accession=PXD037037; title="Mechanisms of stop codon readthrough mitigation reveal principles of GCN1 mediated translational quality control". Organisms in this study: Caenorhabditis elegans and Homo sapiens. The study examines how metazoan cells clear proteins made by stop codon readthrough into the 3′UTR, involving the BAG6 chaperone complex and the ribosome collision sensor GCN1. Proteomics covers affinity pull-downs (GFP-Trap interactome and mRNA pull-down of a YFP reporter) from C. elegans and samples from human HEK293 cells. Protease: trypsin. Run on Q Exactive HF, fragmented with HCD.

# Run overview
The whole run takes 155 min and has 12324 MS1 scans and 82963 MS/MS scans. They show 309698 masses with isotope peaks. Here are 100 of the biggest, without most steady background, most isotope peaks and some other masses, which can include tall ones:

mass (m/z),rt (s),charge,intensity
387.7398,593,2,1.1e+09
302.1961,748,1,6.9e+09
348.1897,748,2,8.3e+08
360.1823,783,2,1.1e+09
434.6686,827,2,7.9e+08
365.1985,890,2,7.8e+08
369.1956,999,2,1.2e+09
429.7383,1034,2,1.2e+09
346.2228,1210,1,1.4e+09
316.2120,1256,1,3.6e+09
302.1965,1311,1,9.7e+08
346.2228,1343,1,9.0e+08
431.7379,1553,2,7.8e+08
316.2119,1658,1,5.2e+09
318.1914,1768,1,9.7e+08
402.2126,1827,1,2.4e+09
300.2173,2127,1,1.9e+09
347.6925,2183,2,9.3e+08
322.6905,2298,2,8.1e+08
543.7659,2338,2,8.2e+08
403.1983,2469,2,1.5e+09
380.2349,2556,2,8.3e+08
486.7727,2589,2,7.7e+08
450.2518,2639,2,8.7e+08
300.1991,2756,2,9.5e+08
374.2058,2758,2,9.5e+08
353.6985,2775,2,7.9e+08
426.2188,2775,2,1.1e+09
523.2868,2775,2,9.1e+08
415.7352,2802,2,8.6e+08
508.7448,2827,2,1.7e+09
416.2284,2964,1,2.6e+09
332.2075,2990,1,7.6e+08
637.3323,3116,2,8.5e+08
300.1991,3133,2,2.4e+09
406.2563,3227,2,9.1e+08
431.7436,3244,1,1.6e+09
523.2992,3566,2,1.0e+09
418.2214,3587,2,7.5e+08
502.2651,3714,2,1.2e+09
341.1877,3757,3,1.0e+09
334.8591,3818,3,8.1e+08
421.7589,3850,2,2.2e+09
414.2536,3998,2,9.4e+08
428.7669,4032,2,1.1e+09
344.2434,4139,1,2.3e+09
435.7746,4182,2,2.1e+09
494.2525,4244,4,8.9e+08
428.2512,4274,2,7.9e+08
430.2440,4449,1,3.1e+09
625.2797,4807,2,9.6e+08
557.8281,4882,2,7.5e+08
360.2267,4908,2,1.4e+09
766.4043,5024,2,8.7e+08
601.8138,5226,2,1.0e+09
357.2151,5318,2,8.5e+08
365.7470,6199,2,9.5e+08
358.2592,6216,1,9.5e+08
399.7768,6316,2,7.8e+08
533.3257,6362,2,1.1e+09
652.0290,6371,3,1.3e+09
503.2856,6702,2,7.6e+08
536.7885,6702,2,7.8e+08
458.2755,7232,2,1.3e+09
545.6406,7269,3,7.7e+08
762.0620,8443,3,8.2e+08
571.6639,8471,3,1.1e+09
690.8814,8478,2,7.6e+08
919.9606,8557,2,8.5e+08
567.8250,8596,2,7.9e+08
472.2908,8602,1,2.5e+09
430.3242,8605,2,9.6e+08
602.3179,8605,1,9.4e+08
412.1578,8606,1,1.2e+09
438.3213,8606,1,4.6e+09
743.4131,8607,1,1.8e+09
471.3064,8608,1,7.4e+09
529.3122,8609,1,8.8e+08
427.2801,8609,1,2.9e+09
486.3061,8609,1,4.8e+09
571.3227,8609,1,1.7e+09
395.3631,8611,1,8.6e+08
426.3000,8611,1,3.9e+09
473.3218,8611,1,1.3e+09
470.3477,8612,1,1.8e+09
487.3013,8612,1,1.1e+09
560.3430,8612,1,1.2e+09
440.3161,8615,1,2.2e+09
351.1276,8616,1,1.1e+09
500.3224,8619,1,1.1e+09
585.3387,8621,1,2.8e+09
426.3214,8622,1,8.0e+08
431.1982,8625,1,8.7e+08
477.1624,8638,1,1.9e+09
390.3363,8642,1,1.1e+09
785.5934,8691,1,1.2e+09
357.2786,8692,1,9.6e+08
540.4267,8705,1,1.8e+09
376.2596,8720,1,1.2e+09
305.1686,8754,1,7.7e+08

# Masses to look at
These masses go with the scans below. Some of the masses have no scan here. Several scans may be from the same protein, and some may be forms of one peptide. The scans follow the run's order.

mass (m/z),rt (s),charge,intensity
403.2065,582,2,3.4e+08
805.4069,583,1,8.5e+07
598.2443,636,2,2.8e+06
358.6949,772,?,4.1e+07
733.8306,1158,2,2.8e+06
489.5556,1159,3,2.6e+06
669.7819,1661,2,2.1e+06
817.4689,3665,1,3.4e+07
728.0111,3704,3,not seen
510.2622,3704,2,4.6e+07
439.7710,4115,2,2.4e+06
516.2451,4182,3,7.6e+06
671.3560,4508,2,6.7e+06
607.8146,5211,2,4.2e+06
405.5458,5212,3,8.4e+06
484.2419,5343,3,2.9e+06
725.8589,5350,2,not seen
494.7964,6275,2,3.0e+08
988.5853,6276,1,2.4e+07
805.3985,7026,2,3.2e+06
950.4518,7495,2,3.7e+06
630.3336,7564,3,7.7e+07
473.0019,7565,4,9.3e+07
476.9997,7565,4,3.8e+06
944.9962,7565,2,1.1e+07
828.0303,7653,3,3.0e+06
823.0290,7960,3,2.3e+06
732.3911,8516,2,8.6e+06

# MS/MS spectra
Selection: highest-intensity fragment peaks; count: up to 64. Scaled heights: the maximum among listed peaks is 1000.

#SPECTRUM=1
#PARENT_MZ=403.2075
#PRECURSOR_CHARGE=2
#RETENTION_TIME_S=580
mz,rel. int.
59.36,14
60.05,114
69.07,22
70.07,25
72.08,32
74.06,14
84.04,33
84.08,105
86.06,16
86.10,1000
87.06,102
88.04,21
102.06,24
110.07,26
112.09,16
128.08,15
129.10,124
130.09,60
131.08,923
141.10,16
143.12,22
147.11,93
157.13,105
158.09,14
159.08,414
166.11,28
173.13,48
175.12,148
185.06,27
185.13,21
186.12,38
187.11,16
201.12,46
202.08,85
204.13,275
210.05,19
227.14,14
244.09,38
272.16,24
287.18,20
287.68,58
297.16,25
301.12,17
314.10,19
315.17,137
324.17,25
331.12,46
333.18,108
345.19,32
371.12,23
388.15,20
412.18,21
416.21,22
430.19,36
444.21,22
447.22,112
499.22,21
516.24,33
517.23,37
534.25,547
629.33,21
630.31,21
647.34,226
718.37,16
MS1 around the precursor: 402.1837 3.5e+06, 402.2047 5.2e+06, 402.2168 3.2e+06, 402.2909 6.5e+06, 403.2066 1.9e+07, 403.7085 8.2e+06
Call: SAISNEGK
Chance of being right: 99%
Source protein: Heat shock protein Hsp-16.48/Hsp-16.49 (hsp-16.48, P02513) (or a close relative)
Assignments:
- a1+, 60.05
- imm(E-H2O), 84.04
- imm(K-NH3), 84.08
- imm(L/I), 86.10
- imm(N), 87.06
- imm(E), 102.06
- y1-H2O+, 129.10
- y1-NH3+, 130.09
- a2+, 131.08
- y1+, 147.11
- internal AI-CO, 157.13
- b2+, 159.08
- internal IS-CO, 173.13
- internal AI, 185.13
- y2-H2O+, 186.12
- y2-NH3+, 187.11
- internal IS, 201.12
- internal SN, 202.08
- y2+, 204.13
- internal NE, 244.09
- b3+, 272.16
- internal NEG, 301.12
- y3-H2O+, 315.17
- y6++, 324.17
- internal SNE, 331.12
- y3+, 333.18
- internal SNEG, 388.15
- y4-NH3+, 430.19
- internal ISNE, 444.21
- y4+, 447.22
- y5-H2O+, 516.24
- y5-NH3+, 517.23
- y5+, 534.25
- y6-H2O+, 629.33
- y6-NH3+, 630.31
- y6+, 647.34
- y7+, 718.37

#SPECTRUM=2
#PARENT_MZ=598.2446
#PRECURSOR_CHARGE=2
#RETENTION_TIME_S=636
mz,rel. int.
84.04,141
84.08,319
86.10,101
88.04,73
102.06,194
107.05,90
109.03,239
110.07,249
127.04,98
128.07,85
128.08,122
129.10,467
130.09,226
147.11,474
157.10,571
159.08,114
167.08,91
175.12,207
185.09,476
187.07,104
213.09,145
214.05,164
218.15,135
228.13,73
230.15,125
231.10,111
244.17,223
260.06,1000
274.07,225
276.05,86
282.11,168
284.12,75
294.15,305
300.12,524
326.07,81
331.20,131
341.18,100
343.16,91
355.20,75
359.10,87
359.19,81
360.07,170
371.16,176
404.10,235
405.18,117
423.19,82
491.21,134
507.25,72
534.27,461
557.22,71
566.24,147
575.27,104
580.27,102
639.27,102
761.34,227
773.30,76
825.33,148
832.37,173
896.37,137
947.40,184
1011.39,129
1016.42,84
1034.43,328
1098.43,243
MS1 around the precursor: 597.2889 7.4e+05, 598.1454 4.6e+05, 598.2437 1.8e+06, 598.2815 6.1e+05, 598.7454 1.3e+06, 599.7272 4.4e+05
Call: PSDAGETDEM(+15.99)K
Chance of being right: 99%
Source protein: Host cell factor homolog hcf-1 (hcf-1, G5EC23)
Assignments:
- imm(E-H2O), 84.04
- imm(K-NH3), 84.08
- imm(D), 88.04
- imm(E), 102.06
- y1-H2O+, 129.10
- y1-NH3+, 130.09
- y1+, 147.11
- a2+, 157.10
- b2-H2O+, 167.08
- b2+, 185.09
- y2-CH4SO+, 230.15
- b3-H2O+, 282.11
- y2+, 294.15
- b3+, 300.12
- a4+, 343.16
- y3-CH4SO+, 359.19
- b4+, 371.16
- y3-H2O+, 405.18
- y3+, 423.19
- b6+, 557.22
- p-CH4SO++, 566.24
- y5-CH4SO+, 575.27
- y5+, 639.27
- y7-CH4SO+, 761.34
- b8+, 773.30
- y7+, 825.33
- y8-CH4SO+, 832.37
- y8+, 896.37
- y9-CH4SO+, 947.40
- y9+, 1011.39
- y10-CH4SO+, 1034.43
- y10+, 1098.43

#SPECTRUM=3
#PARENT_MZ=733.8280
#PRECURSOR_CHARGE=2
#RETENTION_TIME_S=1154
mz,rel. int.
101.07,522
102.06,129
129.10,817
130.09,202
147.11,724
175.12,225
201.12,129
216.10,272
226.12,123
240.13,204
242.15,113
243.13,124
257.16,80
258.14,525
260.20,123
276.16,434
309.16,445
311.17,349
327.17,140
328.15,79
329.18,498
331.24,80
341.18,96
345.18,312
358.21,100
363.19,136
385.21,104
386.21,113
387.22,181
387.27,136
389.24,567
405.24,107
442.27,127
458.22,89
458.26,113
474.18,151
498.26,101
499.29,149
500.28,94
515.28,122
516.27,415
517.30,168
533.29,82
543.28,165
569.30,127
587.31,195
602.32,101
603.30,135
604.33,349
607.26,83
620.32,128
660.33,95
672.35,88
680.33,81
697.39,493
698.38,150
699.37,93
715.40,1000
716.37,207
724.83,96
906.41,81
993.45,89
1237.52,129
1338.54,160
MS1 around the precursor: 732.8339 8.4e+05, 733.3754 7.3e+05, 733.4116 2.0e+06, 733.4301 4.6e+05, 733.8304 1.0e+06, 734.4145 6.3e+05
Call: KTDESGLEEDSEK
Chance of being right: 99%
Source protein: Host cell factor homolog hcf-1 (hcf-1, G5EC23)
Assignments:
- imm(E), 102.06
- y1-H2O+, 129.10
- y1-NH3+, 130.09
- y1+, 147.11
- y2-H2O+, 258.14
- y2+, 276.16
- b3-H2O+, 327.17
- b3-NH3+, 328.15
- b3+, 345.18
- y3+, 363.19
- y5+, 607.26
- p-H2O++, 724.83
- y8+, 906.41
- y9+, 993.45
- y11+, 1237.52
- y12+, 1338.54

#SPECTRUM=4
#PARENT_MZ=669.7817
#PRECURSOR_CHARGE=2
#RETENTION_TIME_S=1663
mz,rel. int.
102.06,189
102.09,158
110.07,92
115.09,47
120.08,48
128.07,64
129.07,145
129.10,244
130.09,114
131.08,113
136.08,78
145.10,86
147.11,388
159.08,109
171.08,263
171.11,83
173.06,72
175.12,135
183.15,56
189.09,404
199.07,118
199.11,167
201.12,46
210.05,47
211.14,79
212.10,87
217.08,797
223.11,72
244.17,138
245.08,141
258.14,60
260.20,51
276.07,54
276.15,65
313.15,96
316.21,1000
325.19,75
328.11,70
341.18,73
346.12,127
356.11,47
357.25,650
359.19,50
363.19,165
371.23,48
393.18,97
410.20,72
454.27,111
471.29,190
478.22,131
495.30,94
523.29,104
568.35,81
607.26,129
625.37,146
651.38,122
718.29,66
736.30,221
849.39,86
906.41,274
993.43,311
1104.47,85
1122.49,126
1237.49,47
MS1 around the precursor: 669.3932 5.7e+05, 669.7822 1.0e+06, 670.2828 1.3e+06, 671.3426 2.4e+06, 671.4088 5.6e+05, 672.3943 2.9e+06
Relative to scan 3, the neutral mass is about 128.09 Da lighter. Recurring here: that scan's y1+, y2+, y3+, y5+, y8+ and y9+. Shifted by that mass: that scan's b3+ to 217.08 (b2+ here).
Call: TDESGLEEDSEK
Chance of being right: 99%
Source protein: Host cell factor homolog hcf-1 (hcf-1, G5EC23)
Assignments:
- imm(E), 102.06
- y1-H2O+, 129.10
- y1-NH3+, 130.09
- y1+, 147.11
- a2+, 189.09
- b2-H2O+, 199.07
- b2+, 217.08
- y2-H2O+, 258.14
- y2+, 276.15
- b3-H2O+, 328.11
- b3+, 346.12
- y3+, 363.19
- y4+, 478.22
- y5+, 607.26
- y6-H2O+, 718.29
- y6+, 736.30
- y7+, 849.39
- y8+, 906.41
- y9+, 993.43
- y10-H2O+, 1104.47
- y10+, 1122.49
- y11+, 1237.49

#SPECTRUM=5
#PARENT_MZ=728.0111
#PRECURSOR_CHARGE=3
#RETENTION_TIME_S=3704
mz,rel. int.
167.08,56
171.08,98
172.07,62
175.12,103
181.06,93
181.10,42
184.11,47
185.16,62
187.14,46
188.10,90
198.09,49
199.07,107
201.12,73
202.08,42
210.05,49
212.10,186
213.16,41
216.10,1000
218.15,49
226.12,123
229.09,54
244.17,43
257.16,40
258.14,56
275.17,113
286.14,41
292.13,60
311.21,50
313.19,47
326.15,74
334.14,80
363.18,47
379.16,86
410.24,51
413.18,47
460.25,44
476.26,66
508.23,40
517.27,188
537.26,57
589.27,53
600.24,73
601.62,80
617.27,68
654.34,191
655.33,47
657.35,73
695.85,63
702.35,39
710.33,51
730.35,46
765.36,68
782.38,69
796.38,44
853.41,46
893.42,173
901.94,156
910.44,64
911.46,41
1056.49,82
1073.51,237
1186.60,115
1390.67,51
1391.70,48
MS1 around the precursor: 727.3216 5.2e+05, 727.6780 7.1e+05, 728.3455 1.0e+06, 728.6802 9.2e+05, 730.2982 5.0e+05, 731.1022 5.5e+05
Call: TNYPNNSGFIYQQHGGQQK at M+1
Chance of being right: 99%
Source protein: Host cell factor homolog hcf-1 (hcf-1, G5EC23)
Assignments:
- internal PN-CO, 184.11
- a2+, 188.10
- b2-H2O+, 198.09
- b2-NH3+, 199.07
- internal NS, 202.08
- internal PN, 212.10
- b2+, 216.10
- internal NN, 229.09
- y2-H2O+, 257.16
- y2-NH3+, 258.14
- y2+, 275.17
- internal YQ, 292.13
- internal PNN, 326.15
- b3+, 379.16
- internal PNNS, 413.18
- y4+, 460.25
- y5+, 517.27
- y9++, 537.26
- y16+++, 601.62
- internal PNNSGF, 617.27
- y6+, 654.34
- y12++, 695.85
- y13-H2O++, 730.35
- y7-NH3+, 765.36
- y7+, 782.38
- y14++, 796.38
- y15++, 853.41
- y8-NH3+, 893.42
- y16++, 901.94
- y8+, 910.44
- y9-NH3+, 1056.49
- y9+, 1073.51
- y10+, 1186.60
- y12+, 1390.67

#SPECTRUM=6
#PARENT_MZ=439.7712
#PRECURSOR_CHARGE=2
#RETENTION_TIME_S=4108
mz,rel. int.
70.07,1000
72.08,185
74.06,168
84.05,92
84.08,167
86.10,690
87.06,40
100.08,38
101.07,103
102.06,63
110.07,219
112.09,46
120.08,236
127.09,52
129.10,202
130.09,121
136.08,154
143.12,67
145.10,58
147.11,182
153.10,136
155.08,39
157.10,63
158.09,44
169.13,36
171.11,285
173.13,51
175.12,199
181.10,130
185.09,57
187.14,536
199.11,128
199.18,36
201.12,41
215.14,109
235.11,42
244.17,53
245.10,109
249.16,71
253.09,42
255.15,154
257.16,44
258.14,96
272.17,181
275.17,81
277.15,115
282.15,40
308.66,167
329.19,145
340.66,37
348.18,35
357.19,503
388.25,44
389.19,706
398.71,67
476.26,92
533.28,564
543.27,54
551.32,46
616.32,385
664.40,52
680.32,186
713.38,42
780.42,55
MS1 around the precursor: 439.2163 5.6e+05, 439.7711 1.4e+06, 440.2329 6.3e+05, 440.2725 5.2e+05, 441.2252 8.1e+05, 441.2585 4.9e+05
Call: TIIYIQK
Chance of being right: 90%
Assignments:
- a1+, 74.06
- imm(Q-NH3), 84.05
- imm(K-NH3), 84.08
- imm(L/I), 86.10
- imm(Q), 101.07
- y1-H2O+, 129.10
- y1-NH3+, 130.09
- imm(Y), 136.08
- y1+, 147.11
- a2+, 187.14
- b2+, 215.14
- y2-NH3+, 258.14
- y2+, 275.17
- y3+, 388.25
- y4+, 551.32
- y5+, 664.40

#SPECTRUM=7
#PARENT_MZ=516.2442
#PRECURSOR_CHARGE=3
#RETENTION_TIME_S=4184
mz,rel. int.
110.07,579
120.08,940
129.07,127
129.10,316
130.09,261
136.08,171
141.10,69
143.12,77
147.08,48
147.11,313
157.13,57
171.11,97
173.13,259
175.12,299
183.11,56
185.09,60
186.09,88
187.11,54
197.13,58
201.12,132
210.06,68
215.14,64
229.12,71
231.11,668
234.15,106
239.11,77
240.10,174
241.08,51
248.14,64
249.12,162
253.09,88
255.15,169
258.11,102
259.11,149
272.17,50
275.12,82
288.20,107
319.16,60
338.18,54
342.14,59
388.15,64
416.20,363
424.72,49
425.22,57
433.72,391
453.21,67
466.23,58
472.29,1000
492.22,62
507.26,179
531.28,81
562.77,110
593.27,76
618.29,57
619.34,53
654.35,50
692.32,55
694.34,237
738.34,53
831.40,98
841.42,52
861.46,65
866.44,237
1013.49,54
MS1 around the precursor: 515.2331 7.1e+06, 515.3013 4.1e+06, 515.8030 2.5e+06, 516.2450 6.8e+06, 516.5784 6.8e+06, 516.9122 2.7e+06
Call: EFEQFPDRYTSK
Chance of being right: 90%
Source protein: Saccharopine dehydrogenase (aass-1, U4PFH6)
Assignments:
- imm(F), 120.08
- y1-H2O+, 129.10
- y1-NH3+, 130.09
- imm(Y), 136.08
- y1+, 147.11
- y2+, 234.15
- a2+, 249.12
- b2-H2O+, 259.11
- b3-H2O+, 388.15
- y7-H2O++, 424.72
- y7++, 433.72
- y8++, 507.26
- y9-NH3++, 562.77
- y5+, 654.35
- y7+, 866.44

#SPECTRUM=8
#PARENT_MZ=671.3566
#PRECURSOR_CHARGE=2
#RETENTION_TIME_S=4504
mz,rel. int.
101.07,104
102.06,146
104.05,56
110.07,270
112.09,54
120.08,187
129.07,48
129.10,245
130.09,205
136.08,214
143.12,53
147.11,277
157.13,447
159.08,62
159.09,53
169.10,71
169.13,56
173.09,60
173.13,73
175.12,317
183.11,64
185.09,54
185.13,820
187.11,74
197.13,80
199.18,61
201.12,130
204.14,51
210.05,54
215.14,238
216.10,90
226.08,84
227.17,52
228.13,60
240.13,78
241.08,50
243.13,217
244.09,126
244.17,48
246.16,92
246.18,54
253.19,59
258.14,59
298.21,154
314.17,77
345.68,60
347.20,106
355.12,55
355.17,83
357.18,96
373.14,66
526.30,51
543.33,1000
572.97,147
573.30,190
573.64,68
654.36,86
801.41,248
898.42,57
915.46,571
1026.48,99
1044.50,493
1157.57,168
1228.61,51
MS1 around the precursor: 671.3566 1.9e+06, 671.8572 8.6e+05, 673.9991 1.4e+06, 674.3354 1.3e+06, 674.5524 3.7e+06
Call: LALENEEPVTAR
Chance of being right: 99%
Source protein: MFS domain-containing protein (hrg-14, H9G2Z4)
Assignments:
- imm(E), 102.06
- imm(R-NH3), 112.09
- a2+, 157.13
- internal PV-CO, 169.13
- internal TA, 173.09
- internal VT-CO, 173.13
- y1+, 175.12
- internal VT-H2O, 183.11
- b2+, 185.13
- internal PV, 197.13
- internal VT, 201.12
- internal LE-CO, 215.14
- internal EN-CO, 216.10
- internal EN-H2O, 226.08
- internal LE, 243.13
- internal EN, 244.09
- y2+, 246.16
- b3+, 298.21
- internal ALE, 314.17
- y3+, 347.20
- internal ENE-H2O, 355.12
- internal LEN, 357.18
- internal ENE, 373.14
- y5-NH3+, 526.30
- y5+, 543.33
- y6-H2O+, 654.36
- y7+, 801.41
- y8-NH3+, 898.42
- y8+, 915.46
- y9-H2O+, 1026.48
- y9+, 1044.50
- y10+, 1157.57
- y11+, 1228.61

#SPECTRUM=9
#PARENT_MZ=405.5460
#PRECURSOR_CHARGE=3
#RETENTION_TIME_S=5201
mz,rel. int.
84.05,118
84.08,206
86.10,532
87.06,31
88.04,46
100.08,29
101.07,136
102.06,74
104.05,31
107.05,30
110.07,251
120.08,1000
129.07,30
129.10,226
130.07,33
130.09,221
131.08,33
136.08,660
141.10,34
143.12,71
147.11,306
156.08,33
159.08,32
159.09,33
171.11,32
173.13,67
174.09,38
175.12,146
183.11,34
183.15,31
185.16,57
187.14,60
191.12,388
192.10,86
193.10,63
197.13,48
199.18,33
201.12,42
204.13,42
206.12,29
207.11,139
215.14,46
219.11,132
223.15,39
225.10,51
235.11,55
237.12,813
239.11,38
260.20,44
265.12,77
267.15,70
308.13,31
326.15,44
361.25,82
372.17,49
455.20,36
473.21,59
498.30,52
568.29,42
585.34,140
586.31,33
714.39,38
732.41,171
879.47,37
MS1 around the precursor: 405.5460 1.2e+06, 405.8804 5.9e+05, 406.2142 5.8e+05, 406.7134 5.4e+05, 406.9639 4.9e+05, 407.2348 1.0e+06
Call: TYAFFSHTIK
Chance of being right: 99%
Source protein: Saccharopine dehydrogenase (aass-1, U4PFH6)
Assignments:
- imm(K-NH3), 84.08
- imm(L/I), 86.10
- imm(H), 110.07
- imm(F), 120.08
- y1-H2O+, 129.10
- y1-NH3+, 130.09
- imm(Y), 136.08
- y1+, 147.11
- internal TI-CO, 187.14
- internal AF-CO, 191.12
- internal TI-H2O, 197.13
- internal YA-CO, 207.11
- internal TI, 215.14
- internal AF, 219.11
- internal SH, 225.10
- internal YA, 235.11
- a2+, 237.12
- internal HT, 239.11
- y2+, 260.20
- b2+, 265.12
- internal SHT-H2O, 308.13
- internal SHT, 326.15
- y3+, 361.25
- internal FSH, 372.17
- internal FSHT, 473.21
- y4+, 498.30
- y5+, 585.34
- y6-H2O+, 714.39
- y6+, 732.41
- y7+, 879.47

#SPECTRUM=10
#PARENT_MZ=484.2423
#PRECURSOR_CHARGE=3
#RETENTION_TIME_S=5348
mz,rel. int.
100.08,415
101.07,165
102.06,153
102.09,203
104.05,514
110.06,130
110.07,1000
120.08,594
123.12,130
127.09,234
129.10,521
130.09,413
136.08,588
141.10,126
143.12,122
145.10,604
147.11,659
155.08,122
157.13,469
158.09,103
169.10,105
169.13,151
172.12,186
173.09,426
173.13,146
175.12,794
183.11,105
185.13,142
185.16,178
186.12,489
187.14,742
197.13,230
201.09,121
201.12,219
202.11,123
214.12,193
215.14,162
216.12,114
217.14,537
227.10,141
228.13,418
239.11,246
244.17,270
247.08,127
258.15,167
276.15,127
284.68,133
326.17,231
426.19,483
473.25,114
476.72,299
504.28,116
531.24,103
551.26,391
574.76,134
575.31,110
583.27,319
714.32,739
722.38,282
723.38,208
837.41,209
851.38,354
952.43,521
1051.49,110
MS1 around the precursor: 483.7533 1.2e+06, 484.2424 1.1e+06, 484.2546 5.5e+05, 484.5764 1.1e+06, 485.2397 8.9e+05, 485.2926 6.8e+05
Call: ATINVTHYFNDR
Chance of being right: 99%
Source protein: Host cell factor homolog hcf-1 (hcf-1, G5EC23)
Assignments:
- imm(H), 110.07
- imm(F), 120.08
- imm(Y), 136.08
- a2+, 145.10
- b2-H2O+, 155.08
- y1-NH3+, 158.09
- b2+, 173.09
- internal VT-CO, 173.13
- y1+, 175.12
- internal VT-H2O, 183.11
- internal NV-CO, 186.12
- internal TI-CO, 187.14
- internal TI-H2O, 197.13
- internal VT, 201.12
- internal NV, 214.12
- internal TI, 215.14
- internal IN, 228.13
- internal TH, 239.11
- y6++, 426.19
- y7++, 476.72
- y4+, 551.26
- y9-NH3++, 574.76
- y9++, 583.27
- y5+, 714.32
- y6+, 851.38
- y7+, 952.43
- y8+, 1051.49

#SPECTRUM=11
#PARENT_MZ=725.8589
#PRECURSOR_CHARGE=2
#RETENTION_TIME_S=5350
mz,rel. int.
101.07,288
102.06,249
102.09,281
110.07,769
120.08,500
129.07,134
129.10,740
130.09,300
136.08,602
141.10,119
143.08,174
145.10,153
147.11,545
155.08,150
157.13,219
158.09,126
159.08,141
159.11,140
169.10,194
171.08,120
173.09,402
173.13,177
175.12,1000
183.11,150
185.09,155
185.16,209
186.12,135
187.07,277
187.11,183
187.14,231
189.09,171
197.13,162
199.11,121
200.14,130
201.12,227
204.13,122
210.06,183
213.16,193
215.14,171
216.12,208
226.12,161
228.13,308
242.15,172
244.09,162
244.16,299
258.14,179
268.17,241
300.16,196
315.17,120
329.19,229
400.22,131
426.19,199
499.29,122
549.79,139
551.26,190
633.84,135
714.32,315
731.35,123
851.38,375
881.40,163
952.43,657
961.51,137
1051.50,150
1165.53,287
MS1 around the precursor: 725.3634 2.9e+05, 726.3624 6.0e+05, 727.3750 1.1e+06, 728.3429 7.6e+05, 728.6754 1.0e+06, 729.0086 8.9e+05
The same neutral mass as scan 10, in a different charge state and at about the same time. Recurring here: scan 10's b2+, y1+, y4+, y5+, y6+, y6++, y7+ and y8+.
Call: ATINVTHYFNDR
Chance of being right: 99%
Source protein: Host cell factor homolog hcf-1 (hcf-1, G5EC23)
Assignments:
- imm(H), 110.07
- imm(F), 120.08
- imm(Y), 136.08
- a2+, 145.10
- b2-H2O+, 155.08
- y1-NH3+, 158.09
- b2+, 173.09
- internal VT-CO, 173.13
- y1+, 175.12
- internal VT-H2O, 183.11
- internal TI-CO, 187.14
- internal TI-H2O, 197.13
- internal IN-CO, 200.14
- internal VT, 201.12
- internal TI, 215.14
- internal IN, 228.13
- b3-H2O+, 268.17
- internal NVT, 315.17
- b4+, 400.22
- y6++, 426.19
- b5+, 499.29
- y4+, 551.26
- y5+, 714.32
- y6+, 851.38
- y7+, 952.43
- y8+, 1051.50
- y9+, 1165.53

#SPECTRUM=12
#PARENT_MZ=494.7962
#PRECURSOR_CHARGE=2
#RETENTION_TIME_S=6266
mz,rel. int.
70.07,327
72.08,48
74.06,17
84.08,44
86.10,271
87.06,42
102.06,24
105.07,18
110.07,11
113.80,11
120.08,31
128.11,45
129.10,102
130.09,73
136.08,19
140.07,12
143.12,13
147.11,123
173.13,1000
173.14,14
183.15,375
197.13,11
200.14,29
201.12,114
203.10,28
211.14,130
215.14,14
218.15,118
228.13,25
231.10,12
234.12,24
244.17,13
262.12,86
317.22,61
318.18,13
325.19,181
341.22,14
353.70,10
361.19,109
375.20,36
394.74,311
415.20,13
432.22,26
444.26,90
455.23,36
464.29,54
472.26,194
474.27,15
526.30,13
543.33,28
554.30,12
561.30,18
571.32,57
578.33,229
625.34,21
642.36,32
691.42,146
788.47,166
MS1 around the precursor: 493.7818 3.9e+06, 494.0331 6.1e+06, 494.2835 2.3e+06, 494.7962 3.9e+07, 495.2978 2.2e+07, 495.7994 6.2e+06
Call: SIPINFVAK
Chance of being right: 99%
Source protein: Heat shock protein Hsp-16.48/Hsp-16.49 (hsp-16.48, P02513) (or a close relative)
Assignments:
- imm(P), 70.07
- imm(V), 72.08
- imm(K-NH3), 84.08
- imm(L/I), 86.10
- imm(N), 87.06
- imm(F), 120.08
- y1-H2O+, 129.10
- y1-NH3+, 130.09
- y1+, 147.11
- a2+, 173.13
- internal IP-CO, 183.15
- y2-H2O+, 200.14
- b2+, 201.12
- internal IP, 211.14
- y2+, 218.15
- internal IN, 228.13
- internal NF-CO, 234.12
- internal NF, 262.12
- y3+, 317.22
- internal FVA, 318.18
- internal PIN, 325.19
- internal NFV, 361.19
- internal INF, 375.20
- y7++, 394.74
- internal NFVA, 432.22
- y4+, 464.29
- internal PINF, 472.26
- internal INFV, 474.27
- y5-NH3+, 561.30
- internal PINFV, 571.32
- y5+, 578.33
- internal PINFVA, 642.36
- y6+, 691.42
- y7+, 788.47

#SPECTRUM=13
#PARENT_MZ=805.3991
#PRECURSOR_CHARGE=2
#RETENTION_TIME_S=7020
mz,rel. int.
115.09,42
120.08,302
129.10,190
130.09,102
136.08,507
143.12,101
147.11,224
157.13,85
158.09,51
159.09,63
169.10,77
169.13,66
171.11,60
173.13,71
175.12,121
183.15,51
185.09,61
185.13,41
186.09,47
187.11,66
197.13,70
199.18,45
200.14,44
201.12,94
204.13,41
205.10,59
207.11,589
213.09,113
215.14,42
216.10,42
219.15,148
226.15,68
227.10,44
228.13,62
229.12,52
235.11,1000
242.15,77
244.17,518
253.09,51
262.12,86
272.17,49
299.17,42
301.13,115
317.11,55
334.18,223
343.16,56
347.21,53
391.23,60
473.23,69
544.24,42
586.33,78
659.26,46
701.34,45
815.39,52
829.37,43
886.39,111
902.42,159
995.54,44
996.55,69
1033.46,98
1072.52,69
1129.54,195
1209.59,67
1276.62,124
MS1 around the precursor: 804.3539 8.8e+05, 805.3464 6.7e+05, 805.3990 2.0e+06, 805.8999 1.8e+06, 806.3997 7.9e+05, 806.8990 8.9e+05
Call: AYVFGGLSNDLNDPK
Chance of being right: 99%
Source protein: Host cell factor homolog hcf-1 (hcf-1, G5EC23)
Assignments:
- imm(F), 120.08
- y1-H2O+, 129.10
- y1-NH3+, 130.09
- imm(Y), 136.08
- internal GL-CO, 143.12
- y1+, 147.11
- internal GL, 171.11
- internal LS-CO, 173.13
- internal DP-CO, 185.09
- internal LN-CO, 200.14
- internal LS, 201.12
- internal FG, 205.10
- a2+, 207.11
- internal DP, 213.09
- y2-H2O+, 226.15
- internal LN, 228.13
- internal DL, 229.12
- b2+, 235.11
- y2+, 244.17
- internal FGG, 262.12
- internal SND, 317.11
- b3+, 334.18
- internal NDL, 343.16
- y4+, 473.23
- y5+, 586.33
- y6+, 701.34
- y7+, 815.39
- y8+, 902.42
- y10+, 1072.52
- y11+, 1129.54
- y12+, 1276.62

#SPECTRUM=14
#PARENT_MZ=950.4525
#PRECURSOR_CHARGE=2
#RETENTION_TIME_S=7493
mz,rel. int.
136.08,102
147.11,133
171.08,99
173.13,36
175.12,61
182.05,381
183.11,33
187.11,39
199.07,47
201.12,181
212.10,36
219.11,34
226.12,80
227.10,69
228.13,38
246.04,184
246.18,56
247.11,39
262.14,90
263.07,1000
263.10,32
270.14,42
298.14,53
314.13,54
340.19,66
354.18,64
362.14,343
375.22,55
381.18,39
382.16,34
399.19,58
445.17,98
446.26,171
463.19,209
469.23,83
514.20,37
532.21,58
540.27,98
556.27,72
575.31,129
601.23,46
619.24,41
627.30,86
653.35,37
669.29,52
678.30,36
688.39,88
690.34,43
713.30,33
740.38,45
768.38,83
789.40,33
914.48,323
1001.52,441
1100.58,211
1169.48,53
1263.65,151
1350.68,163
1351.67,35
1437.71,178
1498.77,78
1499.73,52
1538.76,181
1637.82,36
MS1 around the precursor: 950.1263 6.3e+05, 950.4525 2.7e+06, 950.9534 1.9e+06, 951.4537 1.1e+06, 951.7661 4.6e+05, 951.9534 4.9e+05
Call: DM(+15.99)VTSSYVSPELEALDK
Chance of being right: 99%
Source protein: Saccharopine dehydrogenase (aass-1, U4PFH6)
Assignments:
- imm(Y), 136.08
- y1+, 147.11
- internal VT-CO, 173.13
- internal VT-H2O, 183.11
- internal VS, 187.11
- b2-CH4SO+, 199.07
- internal VT, 201.12
- internal M(+15.99)V-CO, 219.11
- internal PE, 227.10
- internal M(+15.99)V, 247.11
- y2+, 262.14
- b2+, 263.07
- b3-CH4SO+, 298.14
- internal SPE, 314.13
- internal PEL, 340.19
- b3+, 362.14
- y3+, 375.22
- b4-CH4SO+, 399.19
- b4-H2O+, 445.17
- y4+, 446.26
- b4+, 463.19
- internal PELE, 469.23
- b5-H2O+, 532.21
- internal PELEA, 540.27
- y5+, 575.31
- b6-H2O+, 619.24
- internal PELEAL, 653.35
- y6+, 688.39
- y8+, 914.48
- y9+, 1001.52
- y10+, 1100.58
- y11+, 1263.65
- y12+, 1350.68
- y13+, 1437.71
- y14+, 1538.76
- y15+, 1637.82

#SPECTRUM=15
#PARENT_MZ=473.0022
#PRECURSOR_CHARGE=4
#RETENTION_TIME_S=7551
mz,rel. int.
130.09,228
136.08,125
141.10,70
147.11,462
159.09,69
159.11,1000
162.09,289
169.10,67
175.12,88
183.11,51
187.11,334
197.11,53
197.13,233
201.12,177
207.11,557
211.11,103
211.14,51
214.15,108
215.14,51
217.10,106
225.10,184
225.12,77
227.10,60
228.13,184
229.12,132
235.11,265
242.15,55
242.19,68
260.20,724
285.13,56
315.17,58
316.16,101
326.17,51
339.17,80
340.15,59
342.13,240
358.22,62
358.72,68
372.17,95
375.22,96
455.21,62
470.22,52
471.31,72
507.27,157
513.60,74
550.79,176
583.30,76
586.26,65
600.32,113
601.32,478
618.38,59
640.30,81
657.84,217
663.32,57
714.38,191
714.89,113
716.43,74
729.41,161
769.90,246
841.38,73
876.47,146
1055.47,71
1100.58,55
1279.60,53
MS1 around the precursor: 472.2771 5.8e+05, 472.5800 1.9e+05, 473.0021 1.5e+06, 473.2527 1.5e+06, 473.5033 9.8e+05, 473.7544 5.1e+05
Call: FSVQLDVSHFKPEDLK
Chance of being right: 99%
Source protein: Heat shock protein Hsp-16.48/Hsp-16.49 (hsp-16.48, P02513)
Assignments:
- y1-NH3+, 130.09
- y1+, 147.11
- internal SV-CO, 159.11
- internal SV-H2O, 169.10
- internal SV, 187.11
- internal LD-CO, 201.12
- a2+, 207.11
- internal QL-CO, 214.15
- b2-H2O+, 217.10
- internal SH, 225.10
- internal PE, 227.10
- internal VQ, 228.13
- internal LD, 229.12
- b2+, 235.11
- internal QL, 242.15
- y2-H2O+, 242.19
- y2+, 260.20
- internal HF, 285.13
- internal SVQ, 315.17
- b3-H2O+, 316.16
- internal PED, 342.13
- internal SHF, 372.17
- y3+, 375.22
- internal PEDL, 455.21
- y8++, 507.27
- y9++, 550.79
- y5-H2O+, 583.30
- y10++, 600.32
- y5+, 601.32
- y11++, 657.84
- y12++, 714.38
- y6+, 729.41
- y13-NH3++, 769.90
- y7+, 876.47
- y9+, 1100.58

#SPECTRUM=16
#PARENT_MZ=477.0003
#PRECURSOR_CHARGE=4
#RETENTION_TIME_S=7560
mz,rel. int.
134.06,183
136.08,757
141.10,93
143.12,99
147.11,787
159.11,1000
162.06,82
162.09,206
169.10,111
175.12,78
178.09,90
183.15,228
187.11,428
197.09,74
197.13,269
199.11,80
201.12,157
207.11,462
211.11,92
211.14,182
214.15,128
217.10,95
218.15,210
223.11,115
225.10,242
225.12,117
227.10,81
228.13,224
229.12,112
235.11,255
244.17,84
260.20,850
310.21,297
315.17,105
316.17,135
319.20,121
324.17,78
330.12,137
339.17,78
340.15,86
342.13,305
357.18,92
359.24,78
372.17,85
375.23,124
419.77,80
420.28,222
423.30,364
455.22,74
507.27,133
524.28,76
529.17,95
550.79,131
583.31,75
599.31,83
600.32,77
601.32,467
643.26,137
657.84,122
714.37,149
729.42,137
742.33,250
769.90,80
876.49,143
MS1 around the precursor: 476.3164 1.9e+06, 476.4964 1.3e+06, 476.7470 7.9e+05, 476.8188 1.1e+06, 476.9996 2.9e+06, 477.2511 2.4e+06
Call: no reliable match

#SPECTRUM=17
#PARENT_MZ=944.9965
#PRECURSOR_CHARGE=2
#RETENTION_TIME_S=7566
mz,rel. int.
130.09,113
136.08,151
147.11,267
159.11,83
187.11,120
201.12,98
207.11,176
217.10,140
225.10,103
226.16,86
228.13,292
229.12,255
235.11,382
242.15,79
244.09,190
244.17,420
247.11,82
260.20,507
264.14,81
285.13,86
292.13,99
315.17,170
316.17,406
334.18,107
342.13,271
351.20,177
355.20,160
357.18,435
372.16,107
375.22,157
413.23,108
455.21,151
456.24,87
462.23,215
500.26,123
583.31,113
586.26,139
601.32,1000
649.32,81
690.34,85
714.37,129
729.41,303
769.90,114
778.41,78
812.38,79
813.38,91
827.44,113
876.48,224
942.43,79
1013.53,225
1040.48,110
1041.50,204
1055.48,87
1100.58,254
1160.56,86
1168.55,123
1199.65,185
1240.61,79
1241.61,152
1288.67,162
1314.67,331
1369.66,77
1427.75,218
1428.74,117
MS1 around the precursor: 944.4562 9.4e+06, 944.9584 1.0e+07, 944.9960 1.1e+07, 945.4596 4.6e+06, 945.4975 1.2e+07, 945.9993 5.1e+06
The same neutral mass as scan 15, at another charge and at about the same time. The peaks in common include scan 15's b2+, y1+, y2+, y3+, y5+, y6+, y7+ and y9+.
Call: FSVQLDVSHFKPEDLK
Chance of being right: 99%
Source protein: Heat shock protein Hsp-16.48/Hsp-16.49 (hsp-16.48, P02513)
Assignments:
- y1-NH3+, 130.09
- y1+, 147.11
- internal SV-CO, 159.11
- internal SV, 187.11
- internal LD-CO, 201.12
- a2+, 207.11
- b2-H2O+, 217.10
- internal SH, 225.10
- internal KP, 226.16
- internal VQ, 228.13
- internal LD, 229.12
- b2+, 235.11
- internal QL, 242.15
- y2+, 260.20
- internal HF, 285.13
- internal SVQ, 315.17
- b3-H2O+, 316.17
- b3+, 334.18
- internal PED, 342.13
- internal KPE, 355.20
- internal QLD, 357.18
- internal SHF, 372.16
- y3+, 375.22
- internal HFK, 413.23
- internal PEDL, 455.21
- internal VQLD, 456.24
- b4+, 462.23
- internal SHFK, 500.26
- y5-H2O+, 583.31
- y5+, 601.32
- b6+, 690.34
- y6+, 729.41
- y13-NH3++, 769.90
- y13++, 778.41
- y7+, 876.48
- y9+, 1100.58
- b10+, 1160.56
- y10+, 1199.65
- b11+, 1288.67
- y11+, 1314.67
- y12+, 1427.75

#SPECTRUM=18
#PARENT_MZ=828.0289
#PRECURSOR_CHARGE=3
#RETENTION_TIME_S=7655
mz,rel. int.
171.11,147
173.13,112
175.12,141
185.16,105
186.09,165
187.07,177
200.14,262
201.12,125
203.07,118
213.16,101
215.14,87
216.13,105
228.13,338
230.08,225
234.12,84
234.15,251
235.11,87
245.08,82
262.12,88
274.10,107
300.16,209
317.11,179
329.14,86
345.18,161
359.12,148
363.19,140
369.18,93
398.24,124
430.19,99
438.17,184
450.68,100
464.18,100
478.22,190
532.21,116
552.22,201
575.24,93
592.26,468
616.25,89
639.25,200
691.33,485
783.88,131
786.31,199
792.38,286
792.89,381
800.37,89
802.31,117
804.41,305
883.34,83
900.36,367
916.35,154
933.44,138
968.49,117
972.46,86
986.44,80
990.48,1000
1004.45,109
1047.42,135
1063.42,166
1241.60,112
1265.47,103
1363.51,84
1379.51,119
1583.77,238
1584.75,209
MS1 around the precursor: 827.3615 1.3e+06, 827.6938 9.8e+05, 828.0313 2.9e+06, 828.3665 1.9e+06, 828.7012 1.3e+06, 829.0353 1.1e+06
Call: unassigned

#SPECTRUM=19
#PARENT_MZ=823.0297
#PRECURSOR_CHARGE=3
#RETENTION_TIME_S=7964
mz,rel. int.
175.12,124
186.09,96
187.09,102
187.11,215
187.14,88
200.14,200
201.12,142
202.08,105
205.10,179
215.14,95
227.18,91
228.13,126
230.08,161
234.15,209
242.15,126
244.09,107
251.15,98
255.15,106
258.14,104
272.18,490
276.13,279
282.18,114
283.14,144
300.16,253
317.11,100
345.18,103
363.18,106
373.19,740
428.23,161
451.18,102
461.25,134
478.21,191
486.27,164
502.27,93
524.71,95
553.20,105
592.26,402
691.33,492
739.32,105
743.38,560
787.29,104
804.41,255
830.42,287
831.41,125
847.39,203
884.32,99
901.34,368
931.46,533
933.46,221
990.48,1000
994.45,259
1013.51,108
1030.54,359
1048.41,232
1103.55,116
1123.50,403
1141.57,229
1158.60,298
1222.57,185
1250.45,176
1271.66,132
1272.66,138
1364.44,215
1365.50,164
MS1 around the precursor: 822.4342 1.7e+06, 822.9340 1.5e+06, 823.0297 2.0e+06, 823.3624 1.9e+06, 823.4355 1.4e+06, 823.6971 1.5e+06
Call: NADHN(+0.98)SFNFSDNIGEIVNDESK
Chance of being right: 85%
Competing matches: N(+0.98)ADHNSFNFSDNIGEIVNDESK (confidence 10%)
Source protein: Heat shock protein Hsp-16.48/Hsp-16.49 (hsp-16.48, P02513) (or a close relative)
Assignments, assuming the first:
- b2+, 186.09
- y2+, 234.15
- internal SDN, 317.11
- y3-H2O+, 345.18
- y3+, 363.18
- b8++, 451.18
- y4+, 478.21
- b9++, 524.71
- b5+, 553.20
- y5+, 592.26
- y6+, 691.33
- b7+, 787.29
- y7+, 804.41
- b8-NH3+, 884.32
- b8+, 901.34
- y8+, 933.46
- y9+, 990.48
- b9+, 1048.41
- y10+, 1103.55
- b11+, 1250.45

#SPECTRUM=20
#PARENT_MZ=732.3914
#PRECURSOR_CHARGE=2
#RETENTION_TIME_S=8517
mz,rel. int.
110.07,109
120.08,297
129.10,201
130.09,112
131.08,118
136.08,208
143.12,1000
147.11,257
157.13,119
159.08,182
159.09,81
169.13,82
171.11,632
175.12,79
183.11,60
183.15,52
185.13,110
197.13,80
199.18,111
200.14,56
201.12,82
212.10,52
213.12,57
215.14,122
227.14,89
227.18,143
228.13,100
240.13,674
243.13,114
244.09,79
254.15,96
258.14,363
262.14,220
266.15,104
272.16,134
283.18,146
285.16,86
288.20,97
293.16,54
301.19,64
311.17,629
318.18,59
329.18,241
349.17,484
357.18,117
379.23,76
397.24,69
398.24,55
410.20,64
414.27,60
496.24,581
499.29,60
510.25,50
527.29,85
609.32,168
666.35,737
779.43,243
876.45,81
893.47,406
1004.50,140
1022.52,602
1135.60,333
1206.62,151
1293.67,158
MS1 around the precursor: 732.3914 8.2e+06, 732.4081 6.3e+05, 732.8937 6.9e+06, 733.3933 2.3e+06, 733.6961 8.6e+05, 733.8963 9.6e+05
Call: GLSALENLGLFSDK
Chance of being right: 99%
Source protein: Saccharopine dehydrogenase (aass-1, U4PFH6)
Assignments:
- imm(F), 120.08
- y1-H2O+, 129.10
- y1-NH3+, 130.09
- internal SA-CO, 131.08
- a2+, 143.12
- y1+, 147.11
- internal AL-CO, 157.13
- internal SA, 159.08
- b2+, 171.11
- internal LS-H2O, 183.11
- internal AL, 185.13
- internal NL-CO, 200.14
- internal LS, 201.12
- internal LE-CO, 215.14
- internal NL, 228.13
- b3-H2O+, 240.13
- internal LE, 243.13
- internal EN, 244.09
- internal LSA-H2O, 254.15
- b3+, 258.14
- y2+, 262.14
- internal LSA, 272.16
- internal NLG, 285.16
- a4+, 301.19
- b4-H2O+, 311.17
- internal GLF, 318.18
- b4+, 329.18
- y3+, 349.17
- internal LEN, 357.18
- internal NLGL, 398.24
- y4+, 496.24
- y5+, 609.32
- y6+, 666.35
- y7+, 779.43
- y8-NH3+, 876.45
- y8+, 893.47
- y9-H2O+, 1004.50
- y9+, 1022.52
- y10+, 1135.60
- y12+, 1293.67

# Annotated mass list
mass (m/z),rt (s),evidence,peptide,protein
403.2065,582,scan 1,SAISNEGK,hsp-16.48 (or a close relative)
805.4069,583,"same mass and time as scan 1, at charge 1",SAISNEGK,hsp-16.48 (or a close relative)
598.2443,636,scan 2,PSDAGETDEM(+15.99)K,hcf-1
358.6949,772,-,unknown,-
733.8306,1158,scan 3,KTDESGLEEDSEK,hcf-1
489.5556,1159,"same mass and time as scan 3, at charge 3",KTDESGLEEDSEK,hcf-1
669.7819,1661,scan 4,TDESGLEEDSEK,hcf-1
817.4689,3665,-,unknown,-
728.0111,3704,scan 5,TNYPNNSGFIYQQHGGQQK at M+1,hcf-1
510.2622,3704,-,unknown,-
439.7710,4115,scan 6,TIIYIQK,-
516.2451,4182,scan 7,EFEQFPDRYTSK,aass-1
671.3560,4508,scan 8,LALENEEPVTAR,hrg-14
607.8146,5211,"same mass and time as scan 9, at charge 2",TYAFFSHTIK,aass-1
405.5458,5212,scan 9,TYAFFSHTIK,aass-1
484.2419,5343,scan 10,ATINVTHYFNDR,hcf-1
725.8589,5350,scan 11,ATINVTHYFNDR,hcf-1
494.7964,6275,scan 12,SIPINFVAK,hsp-16.48 (or a close relative)
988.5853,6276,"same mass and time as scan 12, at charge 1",SIPINFVAK,hsp-16.48 (or a close relative)
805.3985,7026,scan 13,AYVFGGLSNDLNDPK,hcf-1
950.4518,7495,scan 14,DM(+15.99)VTSSYVSPELEALDK,aass-1
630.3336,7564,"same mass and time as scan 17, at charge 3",FSVQLDVSHFKPEDLK,hsp-16.48
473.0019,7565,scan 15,FSVQLDVSHFKPEDLK,hsp-16.48
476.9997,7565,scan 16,unknown,-
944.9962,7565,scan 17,FSVQLDVSHFKPEDLK,hsp-16.48
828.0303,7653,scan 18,unknown,-
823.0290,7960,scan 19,NADHN(+0.98)SFNFSDNIGEIVNDESK (site uncertain),hsp-16.48 (or a close relative)
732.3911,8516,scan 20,GLSALENLGLFSDK,aass-1

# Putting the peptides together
- Scans 1, 12, 15, 17 and 19: 4 peptides of Heat shock protein Hsp-16.48/Hsp-16.49 (hsp-16.48, P02513). These scans cover residues 32-69, 113-120 and 134-142 of its 143 residues. 3 of the peptides could also come from a close relative.
- Scans 2, 3, 4, 5, 10, 11 and 13: 6 peptides of Host cell factor homolog hcf-1 (hcf-1, G5EC23). These scans cover residues 162-176, 517-529, 533-543, 562-573 and 757-775 of its 782 residues.
- Scans 7, 9, 14 and 20: 4 peptides of Saccharopine dehydrogenase (aass-1, U4PFH6). These scans cover residues 111-120, 289-300, 600-616 and 820-833 of its 952 residues.